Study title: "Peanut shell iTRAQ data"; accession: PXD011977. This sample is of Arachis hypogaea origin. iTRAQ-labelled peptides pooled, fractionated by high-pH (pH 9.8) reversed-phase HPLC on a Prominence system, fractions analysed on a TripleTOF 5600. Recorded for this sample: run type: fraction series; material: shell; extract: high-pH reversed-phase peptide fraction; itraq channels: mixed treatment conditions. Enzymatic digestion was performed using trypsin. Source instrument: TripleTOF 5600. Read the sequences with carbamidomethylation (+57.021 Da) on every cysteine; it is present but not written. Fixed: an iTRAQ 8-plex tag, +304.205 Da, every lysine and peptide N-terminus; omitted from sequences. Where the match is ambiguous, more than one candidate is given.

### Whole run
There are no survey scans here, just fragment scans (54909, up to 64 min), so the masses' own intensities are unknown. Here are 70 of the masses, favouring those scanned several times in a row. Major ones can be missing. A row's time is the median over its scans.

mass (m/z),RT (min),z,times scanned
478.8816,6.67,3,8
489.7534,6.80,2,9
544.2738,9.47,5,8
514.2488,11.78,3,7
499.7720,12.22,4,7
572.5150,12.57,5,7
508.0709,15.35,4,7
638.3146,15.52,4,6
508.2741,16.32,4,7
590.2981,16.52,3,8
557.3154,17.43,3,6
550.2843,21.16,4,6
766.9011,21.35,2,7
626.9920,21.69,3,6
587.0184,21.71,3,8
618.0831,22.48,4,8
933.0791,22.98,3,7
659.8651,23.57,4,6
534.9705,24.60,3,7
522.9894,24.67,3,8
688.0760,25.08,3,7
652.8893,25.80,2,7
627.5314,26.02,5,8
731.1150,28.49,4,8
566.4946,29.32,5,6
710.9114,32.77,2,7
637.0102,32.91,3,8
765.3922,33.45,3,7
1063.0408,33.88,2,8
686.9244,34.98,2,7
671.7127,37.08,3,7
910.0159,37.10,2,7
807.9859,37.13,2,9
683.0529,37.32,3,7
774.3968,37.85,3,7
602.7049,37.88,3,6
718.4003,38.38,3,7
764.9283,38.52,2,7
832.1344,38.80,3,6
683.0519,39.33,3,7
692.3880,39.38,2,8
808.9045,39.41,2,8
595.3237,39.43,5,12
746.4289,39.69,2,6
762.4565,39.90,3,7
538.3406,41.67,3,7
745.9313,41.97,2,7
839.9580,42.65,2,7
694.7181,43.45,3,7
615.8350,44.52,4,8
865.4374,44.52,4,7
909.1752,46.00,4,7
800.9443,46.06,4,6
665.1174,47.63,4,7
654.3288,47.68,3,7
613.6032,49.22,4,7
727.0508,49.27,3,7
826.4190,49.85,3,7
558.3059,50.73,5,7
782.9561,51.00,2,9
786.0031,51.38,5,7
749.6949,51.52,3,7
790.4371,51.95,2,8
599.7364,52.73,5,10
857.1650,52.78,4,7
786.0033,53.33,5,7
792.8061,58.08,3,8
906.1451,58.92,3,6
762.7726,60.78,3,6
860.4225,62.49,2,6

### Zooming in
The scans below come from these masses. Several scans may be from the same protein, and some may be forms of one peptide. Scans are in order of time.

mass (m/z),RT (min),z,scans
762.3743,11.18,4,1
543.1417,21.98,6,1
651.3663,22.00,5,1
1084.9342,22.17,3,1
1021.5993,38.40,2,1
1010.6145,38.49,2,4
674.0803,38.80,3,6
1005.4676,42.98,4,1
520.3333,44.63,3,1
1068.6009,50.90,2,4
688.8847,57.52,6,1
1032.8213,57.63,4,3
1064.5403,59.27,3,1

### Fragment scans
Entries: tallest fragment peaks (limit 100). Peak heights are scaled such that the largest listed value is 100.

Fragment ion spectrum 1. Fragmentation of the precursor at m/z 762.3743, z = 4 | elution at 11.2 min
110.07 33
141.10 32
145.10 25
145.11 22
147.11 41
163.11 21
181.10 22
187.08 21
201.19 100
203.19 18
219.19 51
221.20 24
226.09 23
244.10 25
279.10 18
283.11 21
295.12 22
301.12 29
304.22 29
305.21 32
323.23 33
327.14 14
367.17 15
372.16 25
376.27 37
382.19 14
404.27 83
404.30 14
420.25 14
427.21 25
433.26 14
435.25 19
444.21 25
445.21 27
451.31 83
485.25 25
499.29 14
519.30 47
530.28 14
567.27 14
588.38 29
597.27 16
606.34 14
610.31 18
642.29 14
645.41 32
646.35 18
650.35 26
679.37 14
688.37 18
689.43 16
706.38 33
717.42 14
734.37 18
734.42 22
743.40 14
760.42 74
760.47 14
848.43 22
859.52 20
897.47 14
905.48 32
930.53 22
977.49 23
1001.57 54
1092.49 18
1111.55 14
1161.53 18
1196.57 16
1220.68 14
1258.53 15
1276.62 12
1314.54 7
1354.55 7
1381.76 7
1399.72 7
Peptide candidates: {"VDSQNEDSNPTAAGENIAAVNGHK": "good"}
Source protein: Arogenate dehydratase (Ahy_B03g068622, A0A445AAH7)
Peak identities:
mz,ion
451.31,y1
519.30,b2
110.07,imm(H)
645.41,y3
305.21,cleaved tag
588.38,y2
977.49,b6
848.43,b5
1092.49,b7
1161.53,b8-18
606.34,b3

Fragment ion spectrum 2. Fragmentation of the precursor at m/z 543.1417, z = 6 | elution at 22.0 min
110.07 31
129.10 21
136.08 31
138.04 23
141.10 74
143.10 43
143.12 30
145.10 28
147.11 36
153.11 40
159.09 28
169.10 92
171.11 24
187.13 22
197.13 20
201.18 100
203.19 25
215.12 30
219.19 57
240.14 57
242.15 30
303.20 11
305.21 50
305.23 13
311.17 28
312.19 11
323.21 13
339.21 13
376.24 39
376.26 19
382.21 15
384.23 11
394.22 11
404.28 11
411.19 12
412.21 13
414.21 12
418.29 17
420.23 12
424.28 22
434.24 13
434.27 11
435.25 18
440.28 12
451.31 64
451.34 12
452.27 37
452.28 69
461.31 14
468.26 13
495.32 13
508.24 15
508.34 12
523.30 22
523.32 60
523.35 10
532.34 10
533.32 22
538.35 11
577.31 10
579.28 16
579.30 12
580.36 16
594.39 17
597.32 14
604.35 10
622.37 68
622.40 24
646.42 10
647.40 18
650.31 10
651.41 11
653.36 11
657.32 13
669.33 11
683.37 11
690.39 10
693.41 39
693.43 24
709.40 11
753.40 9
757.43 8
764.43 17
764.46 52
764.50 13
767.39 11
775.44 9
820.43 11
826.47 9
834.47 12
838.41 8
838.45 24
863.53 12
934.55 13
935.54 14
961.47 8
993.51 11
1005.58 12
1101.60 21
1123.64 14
Peptide candidates: {"FAVAAVAAPAAATGGAPAAAAKEEEK as its M+1 isotope": "good"}
Source protein: a variant or close relative of 60S acidic ribosomal protein P0 (Ahy_B07g087898, A0A444YD77)
Peak identities:
mz,ion
452.28,b1
523.32,b2
764.46,b5
622.40,b3
838.45,y4
693.43,b4
424.28,a1
594.39,a3
580.36,y2
495.32,a2
934.55,b7
863.53,b6
709.40,y3
820.43,y4-18
826.47,y10^2+

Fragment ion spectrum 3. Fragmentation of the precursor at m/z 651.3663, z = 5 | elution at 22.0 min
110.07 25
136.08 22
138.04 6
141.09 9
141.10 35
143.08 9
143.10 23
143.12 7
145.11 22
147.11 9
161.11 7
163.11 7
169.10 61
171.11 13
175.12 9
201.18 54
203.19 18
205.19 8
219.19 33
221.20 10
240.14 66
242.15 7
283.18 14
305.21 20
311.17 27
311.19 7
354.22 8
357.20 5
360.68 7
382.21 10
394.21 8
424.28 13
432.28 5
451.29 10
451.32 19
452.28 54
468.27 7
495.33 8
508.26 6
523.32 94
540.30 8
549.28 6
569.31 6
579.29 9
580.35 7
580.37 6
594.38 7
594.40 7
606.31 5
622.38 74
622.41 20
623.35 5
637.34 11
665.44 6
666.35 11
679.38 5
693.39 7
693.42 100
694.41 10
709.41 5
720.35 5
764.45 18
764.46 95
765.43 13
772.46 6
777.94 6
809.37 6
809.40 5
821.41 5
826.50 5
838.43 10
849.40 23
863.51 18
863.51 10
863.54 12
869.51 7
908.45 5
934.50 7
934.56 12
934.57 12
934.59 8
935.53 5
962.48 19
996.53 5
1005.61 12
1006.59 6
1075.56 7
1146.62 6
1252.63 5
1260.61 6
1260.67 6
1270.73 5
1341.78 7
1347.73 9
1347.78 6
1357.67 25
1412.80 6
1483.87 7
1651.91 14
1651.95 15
Peptide candidates: {"FAVAAVAAPAAATGGAPAAAAKEEEK": "firm"}
Source protein: a variant or close relative of 60S acidic ribosomal protein P0 (Ahy_B07g087898, A0A444YD77)
Peak identities:
mz,ion
693.42,b4
764.46,b5
523.32,b2
622.38,b3
240.14,int(AAP)
452.28,b1
311.17,int(AAPA)
305.21,cleaved tag
451.32,y1
1651.95,y10
424.28,a1
863.54,b6
1005.61,b8
934.56,b7
382.21,int(PAAAA)
838.43,y4
495.33,a2
594.40,a3
580.35,y2
242.15,int(AVA)
1483.87,y8
1341.78,y6
777.94,y9^2+
1412.80,y7
1270.73,y5
821.41,y4-17
709.41,y3

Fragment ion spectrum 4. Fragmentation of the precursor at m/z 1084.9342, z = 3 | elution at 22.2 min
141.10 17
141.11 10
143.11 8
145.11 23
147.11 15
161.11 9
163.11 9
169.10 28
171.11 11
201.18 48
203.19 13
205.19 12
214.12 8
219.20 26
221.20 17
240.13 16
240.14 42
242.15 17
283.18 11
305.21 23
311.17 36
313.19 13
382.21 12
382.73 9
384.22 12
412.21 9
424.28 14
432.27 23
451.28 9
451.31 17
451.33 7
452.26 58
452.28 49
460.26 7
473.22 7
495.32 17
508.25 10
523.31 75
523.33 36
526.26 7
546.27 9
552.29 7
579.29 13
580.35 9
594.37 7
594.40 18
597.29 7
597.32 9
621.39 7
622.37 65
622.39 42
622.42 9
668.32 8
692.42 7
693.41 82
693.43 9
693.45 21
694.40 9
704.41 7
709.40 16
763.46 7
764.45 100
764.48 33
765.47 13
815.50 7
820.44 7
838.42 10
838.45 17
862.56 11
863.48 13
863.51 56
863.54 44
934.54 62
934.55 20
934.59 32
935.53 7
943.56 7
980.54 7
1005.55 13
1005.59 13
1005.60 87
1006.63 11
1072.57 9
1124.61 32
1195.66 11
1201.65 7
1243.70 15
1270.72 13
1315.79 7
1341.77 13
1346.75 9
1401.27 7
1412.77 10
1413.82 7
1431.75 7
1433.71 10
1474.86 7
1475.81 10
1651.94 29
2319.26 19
Same neutral mass as scan 3, at another charge and at about the same time. Recurring here: that scan's b5, b6, b7, b8, y1, y3, y6 and y10.
Peptide candidates: {"FAVAAVAAPAAATGGAPAAAAKEEEK": "firm"}
Source protein: a variant or close relative of 60S acidic ribosomal protein P0 (Ahy_B07g087898, A0A444YD77)
Peak identities:
mz,ion
764.45,b5
1005.60,b8
452.28,b1
863.54,b6
622.39,b3
311.17,int(AAPA)
523.33,b2
1124.61,y18^2+
1651.94,y10
305.21,cleaved tag
934.55,b7
2319.26,y19
594.40,a3
495.32,a2
242.15,int(AVA)
451.31,y1
838.45,y4
709.40,y3
424.28,a1
1341.77,y6
382.21,int(PAAAA)
1195.66,y20^2+
693.43,b4
214.12,int(AAA)
1401.27,y25^2+
820.44,y4-18
1315.79,b12

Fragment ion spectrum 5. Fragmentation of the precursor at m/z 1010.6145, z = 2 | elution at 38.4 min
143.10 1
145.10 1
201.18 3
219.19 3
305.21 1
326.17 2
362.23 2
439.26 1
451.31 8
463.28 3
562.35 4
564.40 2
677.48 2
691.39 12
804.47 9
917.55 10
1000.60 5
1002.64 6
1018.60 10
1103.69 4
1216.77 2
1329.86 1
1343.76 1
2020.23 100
Peptide candidates: {"GTVEIITPVELIK": "firm"}
Source protein: 60S acidic ribosomal protein P0 (Ahy_B07g087898, A0A444YD77)
Peak identities:
mz,ion
2020.23,prec
691.39,b4
1018.60,b7
917.55,b6
804.47,b5
451.31,y1
1002.64,y6
1000.60,b7-18
1103.69,y7
562.35,b3
463.28,b2
362.23,b1
1216.77,y8
564.40,y2
677.48,y3
326.17,int(PVE)
1329.86,y9
305.21,cleaved tag
1343.76,b10

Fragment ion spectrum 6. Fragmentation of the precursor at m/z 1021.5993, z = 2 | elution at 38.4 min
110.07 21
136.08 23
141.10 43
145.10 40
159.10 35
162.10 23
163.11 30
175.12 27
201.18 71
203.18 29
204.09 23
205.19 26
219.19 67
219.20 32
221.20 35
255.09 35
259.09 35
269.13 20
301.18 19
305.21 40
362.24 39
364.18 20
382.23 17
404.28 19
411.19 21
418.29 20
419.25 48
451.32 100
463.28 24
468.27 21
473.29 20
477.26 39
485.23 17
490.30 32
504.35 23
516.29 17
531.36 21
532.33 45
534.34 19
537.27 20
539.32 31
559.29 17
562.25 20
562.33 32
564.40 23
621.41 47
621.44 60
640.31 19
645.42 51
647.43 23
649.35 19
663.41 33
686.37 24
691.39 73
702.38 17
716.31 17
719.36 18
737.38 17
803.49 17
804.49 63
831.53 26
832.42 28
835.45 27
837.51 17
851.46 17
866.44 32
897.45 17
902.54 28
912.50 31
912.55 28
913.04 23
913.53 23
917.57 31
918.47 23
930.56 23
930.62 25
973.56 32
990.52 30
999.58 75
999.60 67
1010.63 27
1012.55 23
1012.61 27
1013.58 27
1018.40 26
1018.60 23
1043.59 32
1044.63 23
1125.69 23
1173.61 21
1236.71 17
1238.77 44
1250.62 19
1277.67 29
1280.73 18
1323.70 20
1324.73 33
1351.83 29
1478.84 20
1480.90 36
Against scan 5, the neutral mass is about 21.97 Da heavier. Shared peaks include that scan's b1, b2, b4, b6, b7, y1 and y2. Shifted by that mass: that scan's y9 to 1351.83.
Peptide candidates: {"GTVEIITPVELIK, carrying a sodium ion in place of a proton (+21.982 Da) at an undetermined site": "good"}
Source protein: 60S acidic ribosomal protein P0 (Ahy_B07g087898, A0A444YD77)
Peak identities:
mz,ion
451.32,y1
691.39,b4
804.49,b5
1238.77,y8
305.21,cleaved tag
362.24,b1
1480.90,y10
917.57,b6
1351.83,y9
1012.61,prec-18^2+
463.28,b2
1018.60,b7
1125.69,y7
564.40,y2
1478.84,b11

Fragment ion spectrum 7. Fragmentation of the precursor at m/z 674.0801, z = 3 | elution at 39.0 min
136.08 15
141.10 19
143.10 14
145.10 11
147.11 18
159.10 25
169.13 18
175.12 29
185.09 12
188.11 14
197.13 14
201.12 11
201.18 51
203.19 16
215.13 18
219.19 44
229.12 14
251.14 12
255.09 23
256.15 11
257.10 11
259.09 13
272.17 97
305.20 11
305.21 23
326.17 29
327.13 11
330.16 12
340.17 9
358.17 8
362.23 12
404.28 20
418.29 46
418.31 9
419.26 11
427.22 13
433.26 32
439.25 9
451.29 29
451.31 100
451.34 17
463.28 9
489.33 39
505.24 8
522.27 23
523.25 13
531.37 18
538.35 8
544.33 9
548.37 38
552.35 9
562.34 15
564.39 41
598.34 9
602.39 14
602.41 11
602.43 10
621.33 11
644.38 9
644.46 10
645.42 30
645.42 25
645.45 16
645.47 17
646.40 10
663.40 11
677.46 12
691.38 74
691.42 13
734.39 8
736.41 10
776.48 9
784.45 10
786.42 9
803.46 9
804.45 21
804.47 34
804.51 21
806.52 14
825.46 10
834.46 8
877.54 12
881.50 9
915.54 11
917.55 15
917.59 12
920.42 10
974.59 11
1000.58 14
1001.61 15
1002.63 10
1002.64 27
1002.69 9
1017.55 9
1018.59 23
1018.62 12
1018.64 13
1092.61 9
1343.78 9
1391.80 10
The same neutral mass as scan 5, in a different charge state. Recurring here: that scan's b4, b5, b6, b7, b10, y1, y2 and y6.
Peptide candidates: {"GTVEIITPVELIK": "firm"}
Source protein: 60S acidic ribosomal protein P0 (Ahy_B07g087898, A0A444YD77)
Peak identities:
mz,ion
451.31,y1
691.38,b4
564.39,y2
804.47,b5
326.17,int(PVE)
1002.64,y6
305.21,cleaved tag
917.55,b6
562.34,b3
1000.58,b7-18
806.52,y4
1018.62,b7
362.23,b1
544.33,b3-18
552.35,y7^2+
1343.78,b10
776.48,a5
463.28,b2
439.25,int(PVEL)

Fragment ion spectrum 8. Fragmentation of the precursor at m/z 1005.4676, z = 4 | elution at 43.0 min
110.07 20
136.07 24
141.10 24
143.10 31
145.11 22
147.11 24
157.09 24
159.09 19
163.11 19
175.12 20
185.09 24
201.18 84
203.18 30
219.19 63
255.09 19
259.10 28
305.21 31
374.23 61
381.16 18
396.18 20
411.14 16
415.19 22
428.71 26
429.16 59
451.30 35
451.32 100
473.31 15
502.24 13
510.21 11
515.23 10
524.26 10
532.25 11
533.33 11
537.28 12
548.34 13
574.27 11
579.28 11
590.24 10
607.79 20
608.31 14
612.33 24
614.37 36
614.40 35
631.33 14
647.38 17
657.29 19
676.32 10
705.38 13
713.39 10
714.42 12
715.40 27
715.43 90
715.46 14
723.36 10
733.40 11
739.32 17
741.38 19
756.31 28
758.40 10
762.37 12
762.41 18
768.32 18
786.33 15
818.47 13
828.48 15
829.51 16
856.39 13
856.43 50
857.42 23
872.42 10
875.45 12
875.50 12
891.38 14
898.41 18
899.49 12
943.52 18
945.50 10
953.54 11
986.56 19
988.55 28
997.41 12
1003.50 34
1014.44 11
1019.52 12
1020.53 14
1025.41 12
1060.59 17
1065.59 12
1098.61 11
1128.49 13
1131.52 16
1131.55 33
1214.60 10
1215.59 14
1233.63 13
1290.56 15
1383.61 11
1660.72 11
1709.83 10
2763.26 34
Peptide candidates: none found

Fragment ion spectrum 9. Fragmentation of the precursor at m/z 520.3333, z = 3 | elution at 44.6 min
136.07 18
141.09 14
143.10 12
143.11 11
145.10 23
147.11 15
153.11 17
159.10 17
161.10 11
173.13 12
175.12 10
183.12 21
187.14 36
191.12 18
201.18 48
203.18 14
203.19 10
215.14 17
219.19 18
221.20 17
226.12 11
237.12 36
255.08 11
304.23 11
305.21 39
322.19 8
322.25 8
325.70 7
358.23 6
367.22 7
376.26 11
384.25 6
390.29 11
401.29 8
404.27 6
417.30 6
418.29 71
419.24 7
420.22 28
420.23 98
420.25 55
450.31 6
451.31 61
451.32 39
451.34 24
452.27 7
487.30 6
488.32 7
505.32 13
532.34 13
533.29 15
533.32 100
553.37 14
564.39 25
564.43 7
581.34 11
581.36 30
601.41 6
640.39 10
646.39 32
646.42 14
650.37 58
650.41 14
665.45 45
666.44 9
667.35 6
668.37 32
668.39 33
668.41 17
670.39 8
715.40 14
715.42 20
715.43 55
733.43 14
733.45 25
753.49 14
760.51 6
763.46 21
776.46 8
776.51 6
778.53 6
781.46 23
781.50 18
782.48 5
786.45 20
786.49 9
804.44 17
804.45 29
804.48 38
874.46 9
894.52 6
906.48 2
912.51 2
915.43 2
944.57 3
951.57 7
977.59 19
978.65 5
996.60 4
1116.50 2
Peptide candidates: {"LYSLLTIK": "firm"}
Source protein: 1,3-beta-glucan synthase (Ahy_A09g041747, A0A445BDN6)
Peak identities:
mz,ion
418.29,b1
650.37,b3-18
665.45,y3
451.32,y1
305.21,cleaved tag
668.39,b3
581.36,b2
781.46,b4
763.46,b4-18
977.59,b6-18
136.07,imm(Y)
553.37,a2
640.39,a3
778.53,y4
760.51,y4-18
978.65,y6

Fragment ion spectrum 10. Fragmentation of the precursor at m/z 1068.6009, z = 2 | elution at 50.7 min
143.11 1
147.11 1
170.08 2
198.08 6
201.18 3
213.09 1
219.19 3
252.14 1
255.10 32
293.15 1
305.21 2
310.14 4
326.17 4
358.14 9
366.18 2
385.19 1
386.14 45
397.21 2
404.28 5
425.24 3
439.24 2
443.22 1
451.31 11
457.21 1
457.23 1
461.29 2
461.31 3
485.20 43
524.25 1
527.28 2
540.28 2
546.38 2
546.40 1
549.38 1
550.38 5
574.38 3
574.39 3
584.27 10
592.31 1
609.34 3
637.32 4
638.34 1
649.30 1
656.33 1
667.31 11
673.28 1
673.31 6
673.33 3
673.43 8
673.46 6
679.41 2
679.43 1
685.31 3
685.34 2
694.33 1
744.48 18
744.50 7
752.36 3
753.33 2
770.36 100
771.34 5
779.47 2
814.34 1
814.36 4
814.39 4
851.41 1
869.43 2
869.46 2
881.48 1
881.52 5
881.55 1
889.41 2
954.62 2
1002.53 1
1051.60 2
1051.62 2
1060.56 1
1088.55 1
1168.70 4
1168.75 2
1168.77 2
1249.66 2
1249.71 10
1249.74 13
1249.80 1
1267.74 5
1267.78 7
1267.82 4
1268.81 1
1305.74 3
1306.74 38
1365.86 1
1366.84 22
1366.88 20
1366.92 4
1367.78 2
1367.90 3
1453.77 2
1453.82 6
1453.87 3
Peptide candidates: {"VGLVAPIDVVVPPGNTGLD": "firm"}
Source protein: 60S acidic ribosomal protein P0 (Ahy_B07g087898, A0A444YD77)
Peak identities:
mz,ion
770.36,y8
1366.88,b11
744.50,b5
1267.78,b10
673.46,b4
673.31,y7
404.28,b1
1168.70,b9
326.17,int(PID)
574.39,b3
752.36,y8-18
461.31,b2
869.43,y9
753.33,y8-17
305.21,cleaved tag
397.21,int(APID)
954.62,b7
546.38,a3
1249.80,b10-18
851.41,y9-18

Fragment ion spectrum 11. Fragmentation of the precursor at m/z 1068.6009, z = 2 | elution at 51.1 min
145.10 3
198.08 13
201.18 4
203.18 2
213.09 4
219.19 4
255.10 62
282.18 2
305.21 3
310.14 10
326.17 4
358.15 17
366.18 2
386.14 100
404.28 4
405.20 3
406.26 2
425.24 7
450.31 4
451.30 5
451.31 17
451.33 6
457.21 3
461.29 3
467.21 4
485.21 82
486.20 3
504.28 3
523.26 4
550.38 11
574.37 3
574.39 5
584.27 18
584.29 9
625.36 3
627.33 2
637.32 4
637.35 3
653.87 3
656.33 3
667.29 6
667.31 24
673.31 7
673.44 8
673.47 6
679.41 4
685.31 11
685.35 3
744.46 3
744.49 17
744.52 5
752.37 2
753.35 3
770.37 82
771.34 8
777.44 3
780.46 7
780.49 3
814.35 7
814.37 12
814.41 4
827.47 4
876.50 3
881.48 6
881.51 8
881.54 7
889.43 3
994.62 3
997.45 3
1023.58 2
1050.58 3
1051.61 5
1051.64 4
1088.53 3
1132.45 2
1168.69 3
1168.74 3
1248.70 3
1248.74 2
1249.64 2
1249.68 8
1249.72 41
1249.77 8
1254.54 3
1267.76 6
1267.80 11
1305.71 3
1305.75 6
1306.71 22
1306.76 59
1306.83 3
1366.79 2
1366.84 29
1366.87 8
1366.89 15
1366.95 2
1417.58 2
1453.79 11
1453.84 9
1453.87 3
Same precursor as scan 10 and at about the same time. Shared peaks include that scan's b1, b3, b5, b10, b11, y7 and y8.
Peptide candidates: {"VGLVAPIDVVVPPGNTGLD": "tentative"}
Source protein: 60S acidic ribosomal protein P0 (Ahy_B07g087898, A0A444YD77), if the peptide is right
Peak identities:
mz,ion
770.37,y8
744.49,b5
1267.80,b10
1366.87,b11
1249.77,b10-18
673.31,y7
574.39,b3
404.28,b1
1051.64,b8-18
753.35,y8-17
1168.74,b9
405.20,y4
752.37,y8-18

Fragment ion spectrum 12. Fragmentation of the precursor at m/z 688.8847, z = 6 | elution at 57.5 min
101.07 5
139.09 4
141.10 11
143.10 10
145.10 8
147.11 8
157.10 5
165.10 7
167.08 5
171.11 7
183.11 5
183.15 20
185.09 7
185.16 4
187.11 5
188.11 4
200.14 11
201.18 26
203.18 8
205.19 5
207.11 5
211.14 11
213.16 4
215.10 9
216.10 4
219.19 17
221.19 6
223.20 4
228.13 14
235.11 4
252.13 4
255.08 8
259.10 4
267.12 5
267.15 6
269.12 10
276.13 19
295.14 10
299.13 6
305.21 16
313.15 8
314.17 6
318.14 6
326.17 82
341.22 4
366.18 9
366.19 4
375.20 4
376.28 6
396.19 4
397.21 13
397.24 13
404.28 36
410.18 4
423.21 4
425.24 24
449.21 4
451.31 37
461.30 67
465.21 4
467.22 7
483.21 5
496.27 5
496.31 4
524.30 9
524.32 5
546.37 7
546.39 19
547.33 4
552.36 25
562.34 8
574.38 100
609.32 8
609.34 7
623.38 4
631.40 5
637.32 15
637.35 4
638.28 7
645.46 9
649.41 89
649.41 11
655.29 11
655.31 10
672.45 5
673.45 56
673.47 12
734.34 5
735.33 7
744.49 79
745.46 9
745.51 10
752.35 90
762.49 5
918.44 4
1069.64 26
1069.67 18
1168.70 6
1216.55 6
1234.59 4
Against scan 10, the neutral mass is about 1992.08 Da heavier. Recurring here: that scan's b1, b3, b4, b5 and b9.
Peptide candidates: {"VGLVAPIDVVVPPGNTGLDPSQTSFFQVLNIPTK": "good"}
Source protein: 60S acidic ribosomal protein P0 (Ahy_B07g087898, A0A444YD77)
Peak identities:
mz,ion
574.38,b3
744.49,b5
461.30,b2
673.45,b4
451.31,y1
404.28,b1
1069.64,b8
552.36,y2
425.24,int(PIDV)
546.39,a3
305.21,cleaved tag
397.21,int(APID)
649.41,y3
269.12,int(PGN)
524.30,int(PIDVV)
745.46,y4-17
645.46,a4
467.22,int(PPGNT)
1168.70,b9
314.17,int(DVV)
376.28,a1
631.40,y3-18
101.07,imm(Q)
762.49,y4
375.20,int(FQV)
341.22,int(QVL)

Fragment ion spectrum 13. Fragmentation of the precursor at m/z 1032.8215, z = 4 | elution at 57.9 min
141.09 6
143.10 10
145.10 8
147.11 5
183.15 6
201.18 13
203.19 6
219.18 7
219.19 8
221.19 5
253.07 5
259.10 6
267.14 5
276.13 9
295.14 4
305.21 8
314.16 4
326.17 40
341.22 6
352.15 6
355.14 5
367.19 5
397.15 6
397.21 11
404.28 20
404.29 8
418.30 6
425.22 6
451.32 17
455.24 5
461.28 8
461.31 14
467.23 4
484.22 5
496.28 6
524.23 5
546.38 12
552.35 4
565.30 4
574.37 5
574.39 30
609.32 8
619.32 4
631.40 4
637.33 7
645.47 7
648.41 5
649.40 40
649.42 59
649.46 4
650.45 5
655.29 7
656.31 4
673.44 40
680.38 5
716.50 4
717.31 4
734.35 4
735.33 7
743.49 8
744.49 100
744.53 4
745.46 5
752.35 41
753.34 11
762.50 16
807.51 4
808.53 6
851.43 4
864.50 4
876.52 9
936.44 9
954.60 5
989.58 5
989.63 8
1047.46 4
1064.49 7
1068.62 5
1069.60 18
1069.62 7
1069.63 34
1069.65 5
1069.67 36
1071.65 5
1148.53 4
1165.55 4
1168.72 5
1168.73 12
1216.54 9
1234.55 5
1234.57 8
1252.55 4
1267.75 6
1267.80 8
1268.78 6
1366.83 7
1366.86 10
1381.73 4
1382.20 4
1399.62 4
Same neutral mass as scan 12, in a different charge state and at about the same time. The peaks in common include scan 12's b4, b5, b8, b9, y1, y2, y3 and y4.
Peptide candidates: {"VGLVAPIDVVVPPGNTGLDPSQTSFFQVLNIPTK": "good"}
Source protein: 60S acidic ribosomal protein P0 (Ahy_B07g087898, A0A444YD77)
Peak identities:
mz,ion
744.49,b5
649.42,y3
673.44,b4
326.17,int(PID)
574.39,b3
404.28,b1
451.32,y1
762.50,y4
461.31,b2
546.38,a3
397.21,int(APID)
1366.86,b11
1267.80,b10
305.21,cleaved tag
989.63,y6
341.22,int(QVL)
1069.65,b8
1071.65,y7-17
1168.72,b9
467.23,int(PPGNT)
716.50,a5
552.35,y2
631.40,y3-18
1381.73,y23^2+

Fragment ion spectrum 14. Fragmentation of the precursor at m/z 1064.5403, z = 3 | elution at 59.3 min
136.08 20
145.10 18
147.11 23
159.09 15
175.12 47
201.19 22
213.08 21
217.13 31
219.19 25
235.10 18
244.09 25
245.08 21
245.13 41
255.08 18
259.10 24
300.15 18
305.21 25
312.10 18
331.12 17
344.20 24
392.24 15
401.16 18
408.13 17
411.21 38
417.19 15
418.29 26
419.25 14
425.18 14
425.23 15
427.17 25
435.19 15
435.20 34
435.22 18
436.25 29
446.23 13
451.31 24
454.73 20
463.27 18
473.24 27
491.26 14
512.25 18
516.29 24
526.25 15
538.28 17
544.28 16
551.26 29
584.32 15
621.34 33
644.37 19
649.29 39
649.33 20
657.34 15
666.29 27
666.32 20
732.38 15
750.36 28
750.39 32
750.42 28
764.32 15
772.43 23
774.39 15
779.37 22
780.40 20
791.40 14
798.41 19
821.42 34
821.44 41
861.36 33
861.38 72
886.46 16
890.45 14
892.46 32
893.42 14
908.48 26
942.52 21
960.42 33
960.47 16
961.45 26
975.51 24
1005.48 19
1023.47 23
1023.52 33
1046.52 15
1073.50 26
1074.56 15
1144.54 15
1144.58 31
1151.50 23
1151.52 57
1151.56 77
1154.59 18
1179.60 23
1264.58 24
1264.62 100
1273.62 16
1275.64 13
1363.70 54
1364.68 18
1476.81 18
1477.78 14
Peptide candidates: {"SAGTEASDQLVLVPFVEAIVPDVDMER": "firm"}
Source protein: RimM N-terminal domain-containing protein (Ahy_B03g061653, A0A444ZRE1)
Peak identities:
mz,ion
1264.62,b10
1151.56,b9
861.38,y7
1363.70,b11
175.12,y1
821.44,b6
649.29,y5
435.20,y3
750.39,b5
1144.58,y10
908.48,b7
344.20,int(VPF)
1023.47,b8
1005.48,b8-18
544.28,int(PFVEA)
1273.62,y11
732.38,b5-18
417.19,y3-18
764.32,y6
890.45,b7-18

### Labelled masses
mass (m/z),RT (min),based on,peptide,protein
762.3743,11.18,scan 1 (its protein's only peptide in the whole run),VDSQNEDSNPTAAGENIAAVNGHK,Arogenate dehydratase (A0A445AAH7) (rests on one peptide)
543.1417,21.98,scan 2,FAVAAVAAPAAATGGAPAAAAKEEEK as its M+1 isotope,a variant or close relative of 60S acidic ribosomal protein P0 (A0A444YD77)
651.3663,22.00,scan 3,FAVAAVAAPAAATGGAPAAAAKEEEK,a variant or close relative of 60S acidic ribosomal protein P0 (A0A444YD77)
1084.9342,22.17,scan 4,FAVAAVAAPAAATGGAPAAAAKEEEK,a variant or close relative of 60S acidic ribosomal protein P0 (A0A444YD77)
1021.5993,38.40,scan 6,"GTVEIITPVELIK and a sodium ion in place of a proton (+21.982 Da), position not fixed by the fragments",60S acidic ribosomal protein P0 (A0A444YD77)
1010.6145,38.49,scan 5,GTVEIITPVELIK,60S acidic ribosomal protein P0 (A0A444YD77)
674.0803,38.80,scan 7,GTVEIITPVELIK,60S acidic ribosomal protein P0 (A0A444YD77)
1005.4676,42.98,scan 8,unassigned,-
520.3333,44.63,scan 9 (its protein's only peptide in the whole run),LYSLLTIK,"1,3-beta-glucan synthase (A0A445BDN6) (rests on one peptide)"
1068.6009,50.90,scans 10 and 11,VGLVAPIDVVVPPGNTGLD,60S acidic ribosomal protein P0 (A0A444YD77)
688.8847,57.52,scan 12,VGLVAPIDVVVPPGNTGLDPSQTSFFQVLNIPTK,60S acidic ribosomal protein P0 (A0A444YD77)
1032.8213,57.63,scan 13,VGLVAPIDVVVPPGNTGLDPSQTSFFQVLNIPTK,60S acidic ribosomal protein P0 (A0A444YD77)
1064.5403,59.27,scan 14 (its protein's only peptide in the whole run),SAGTEASDQLVLVPFVEAIVPDVDMER,RimM N-terminal domain-containing protein (A0A444ZRE1) (rests on one peptide)

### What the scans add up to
- Scans 2, 3, 4, 5, 6, 7, 10, 12 and 13: 4 peptides of 60S acidic ribosomal protein P0 (Ahy_B07g087898, A0A444YD77) or of its close relatives. Scan 11 may belong here too.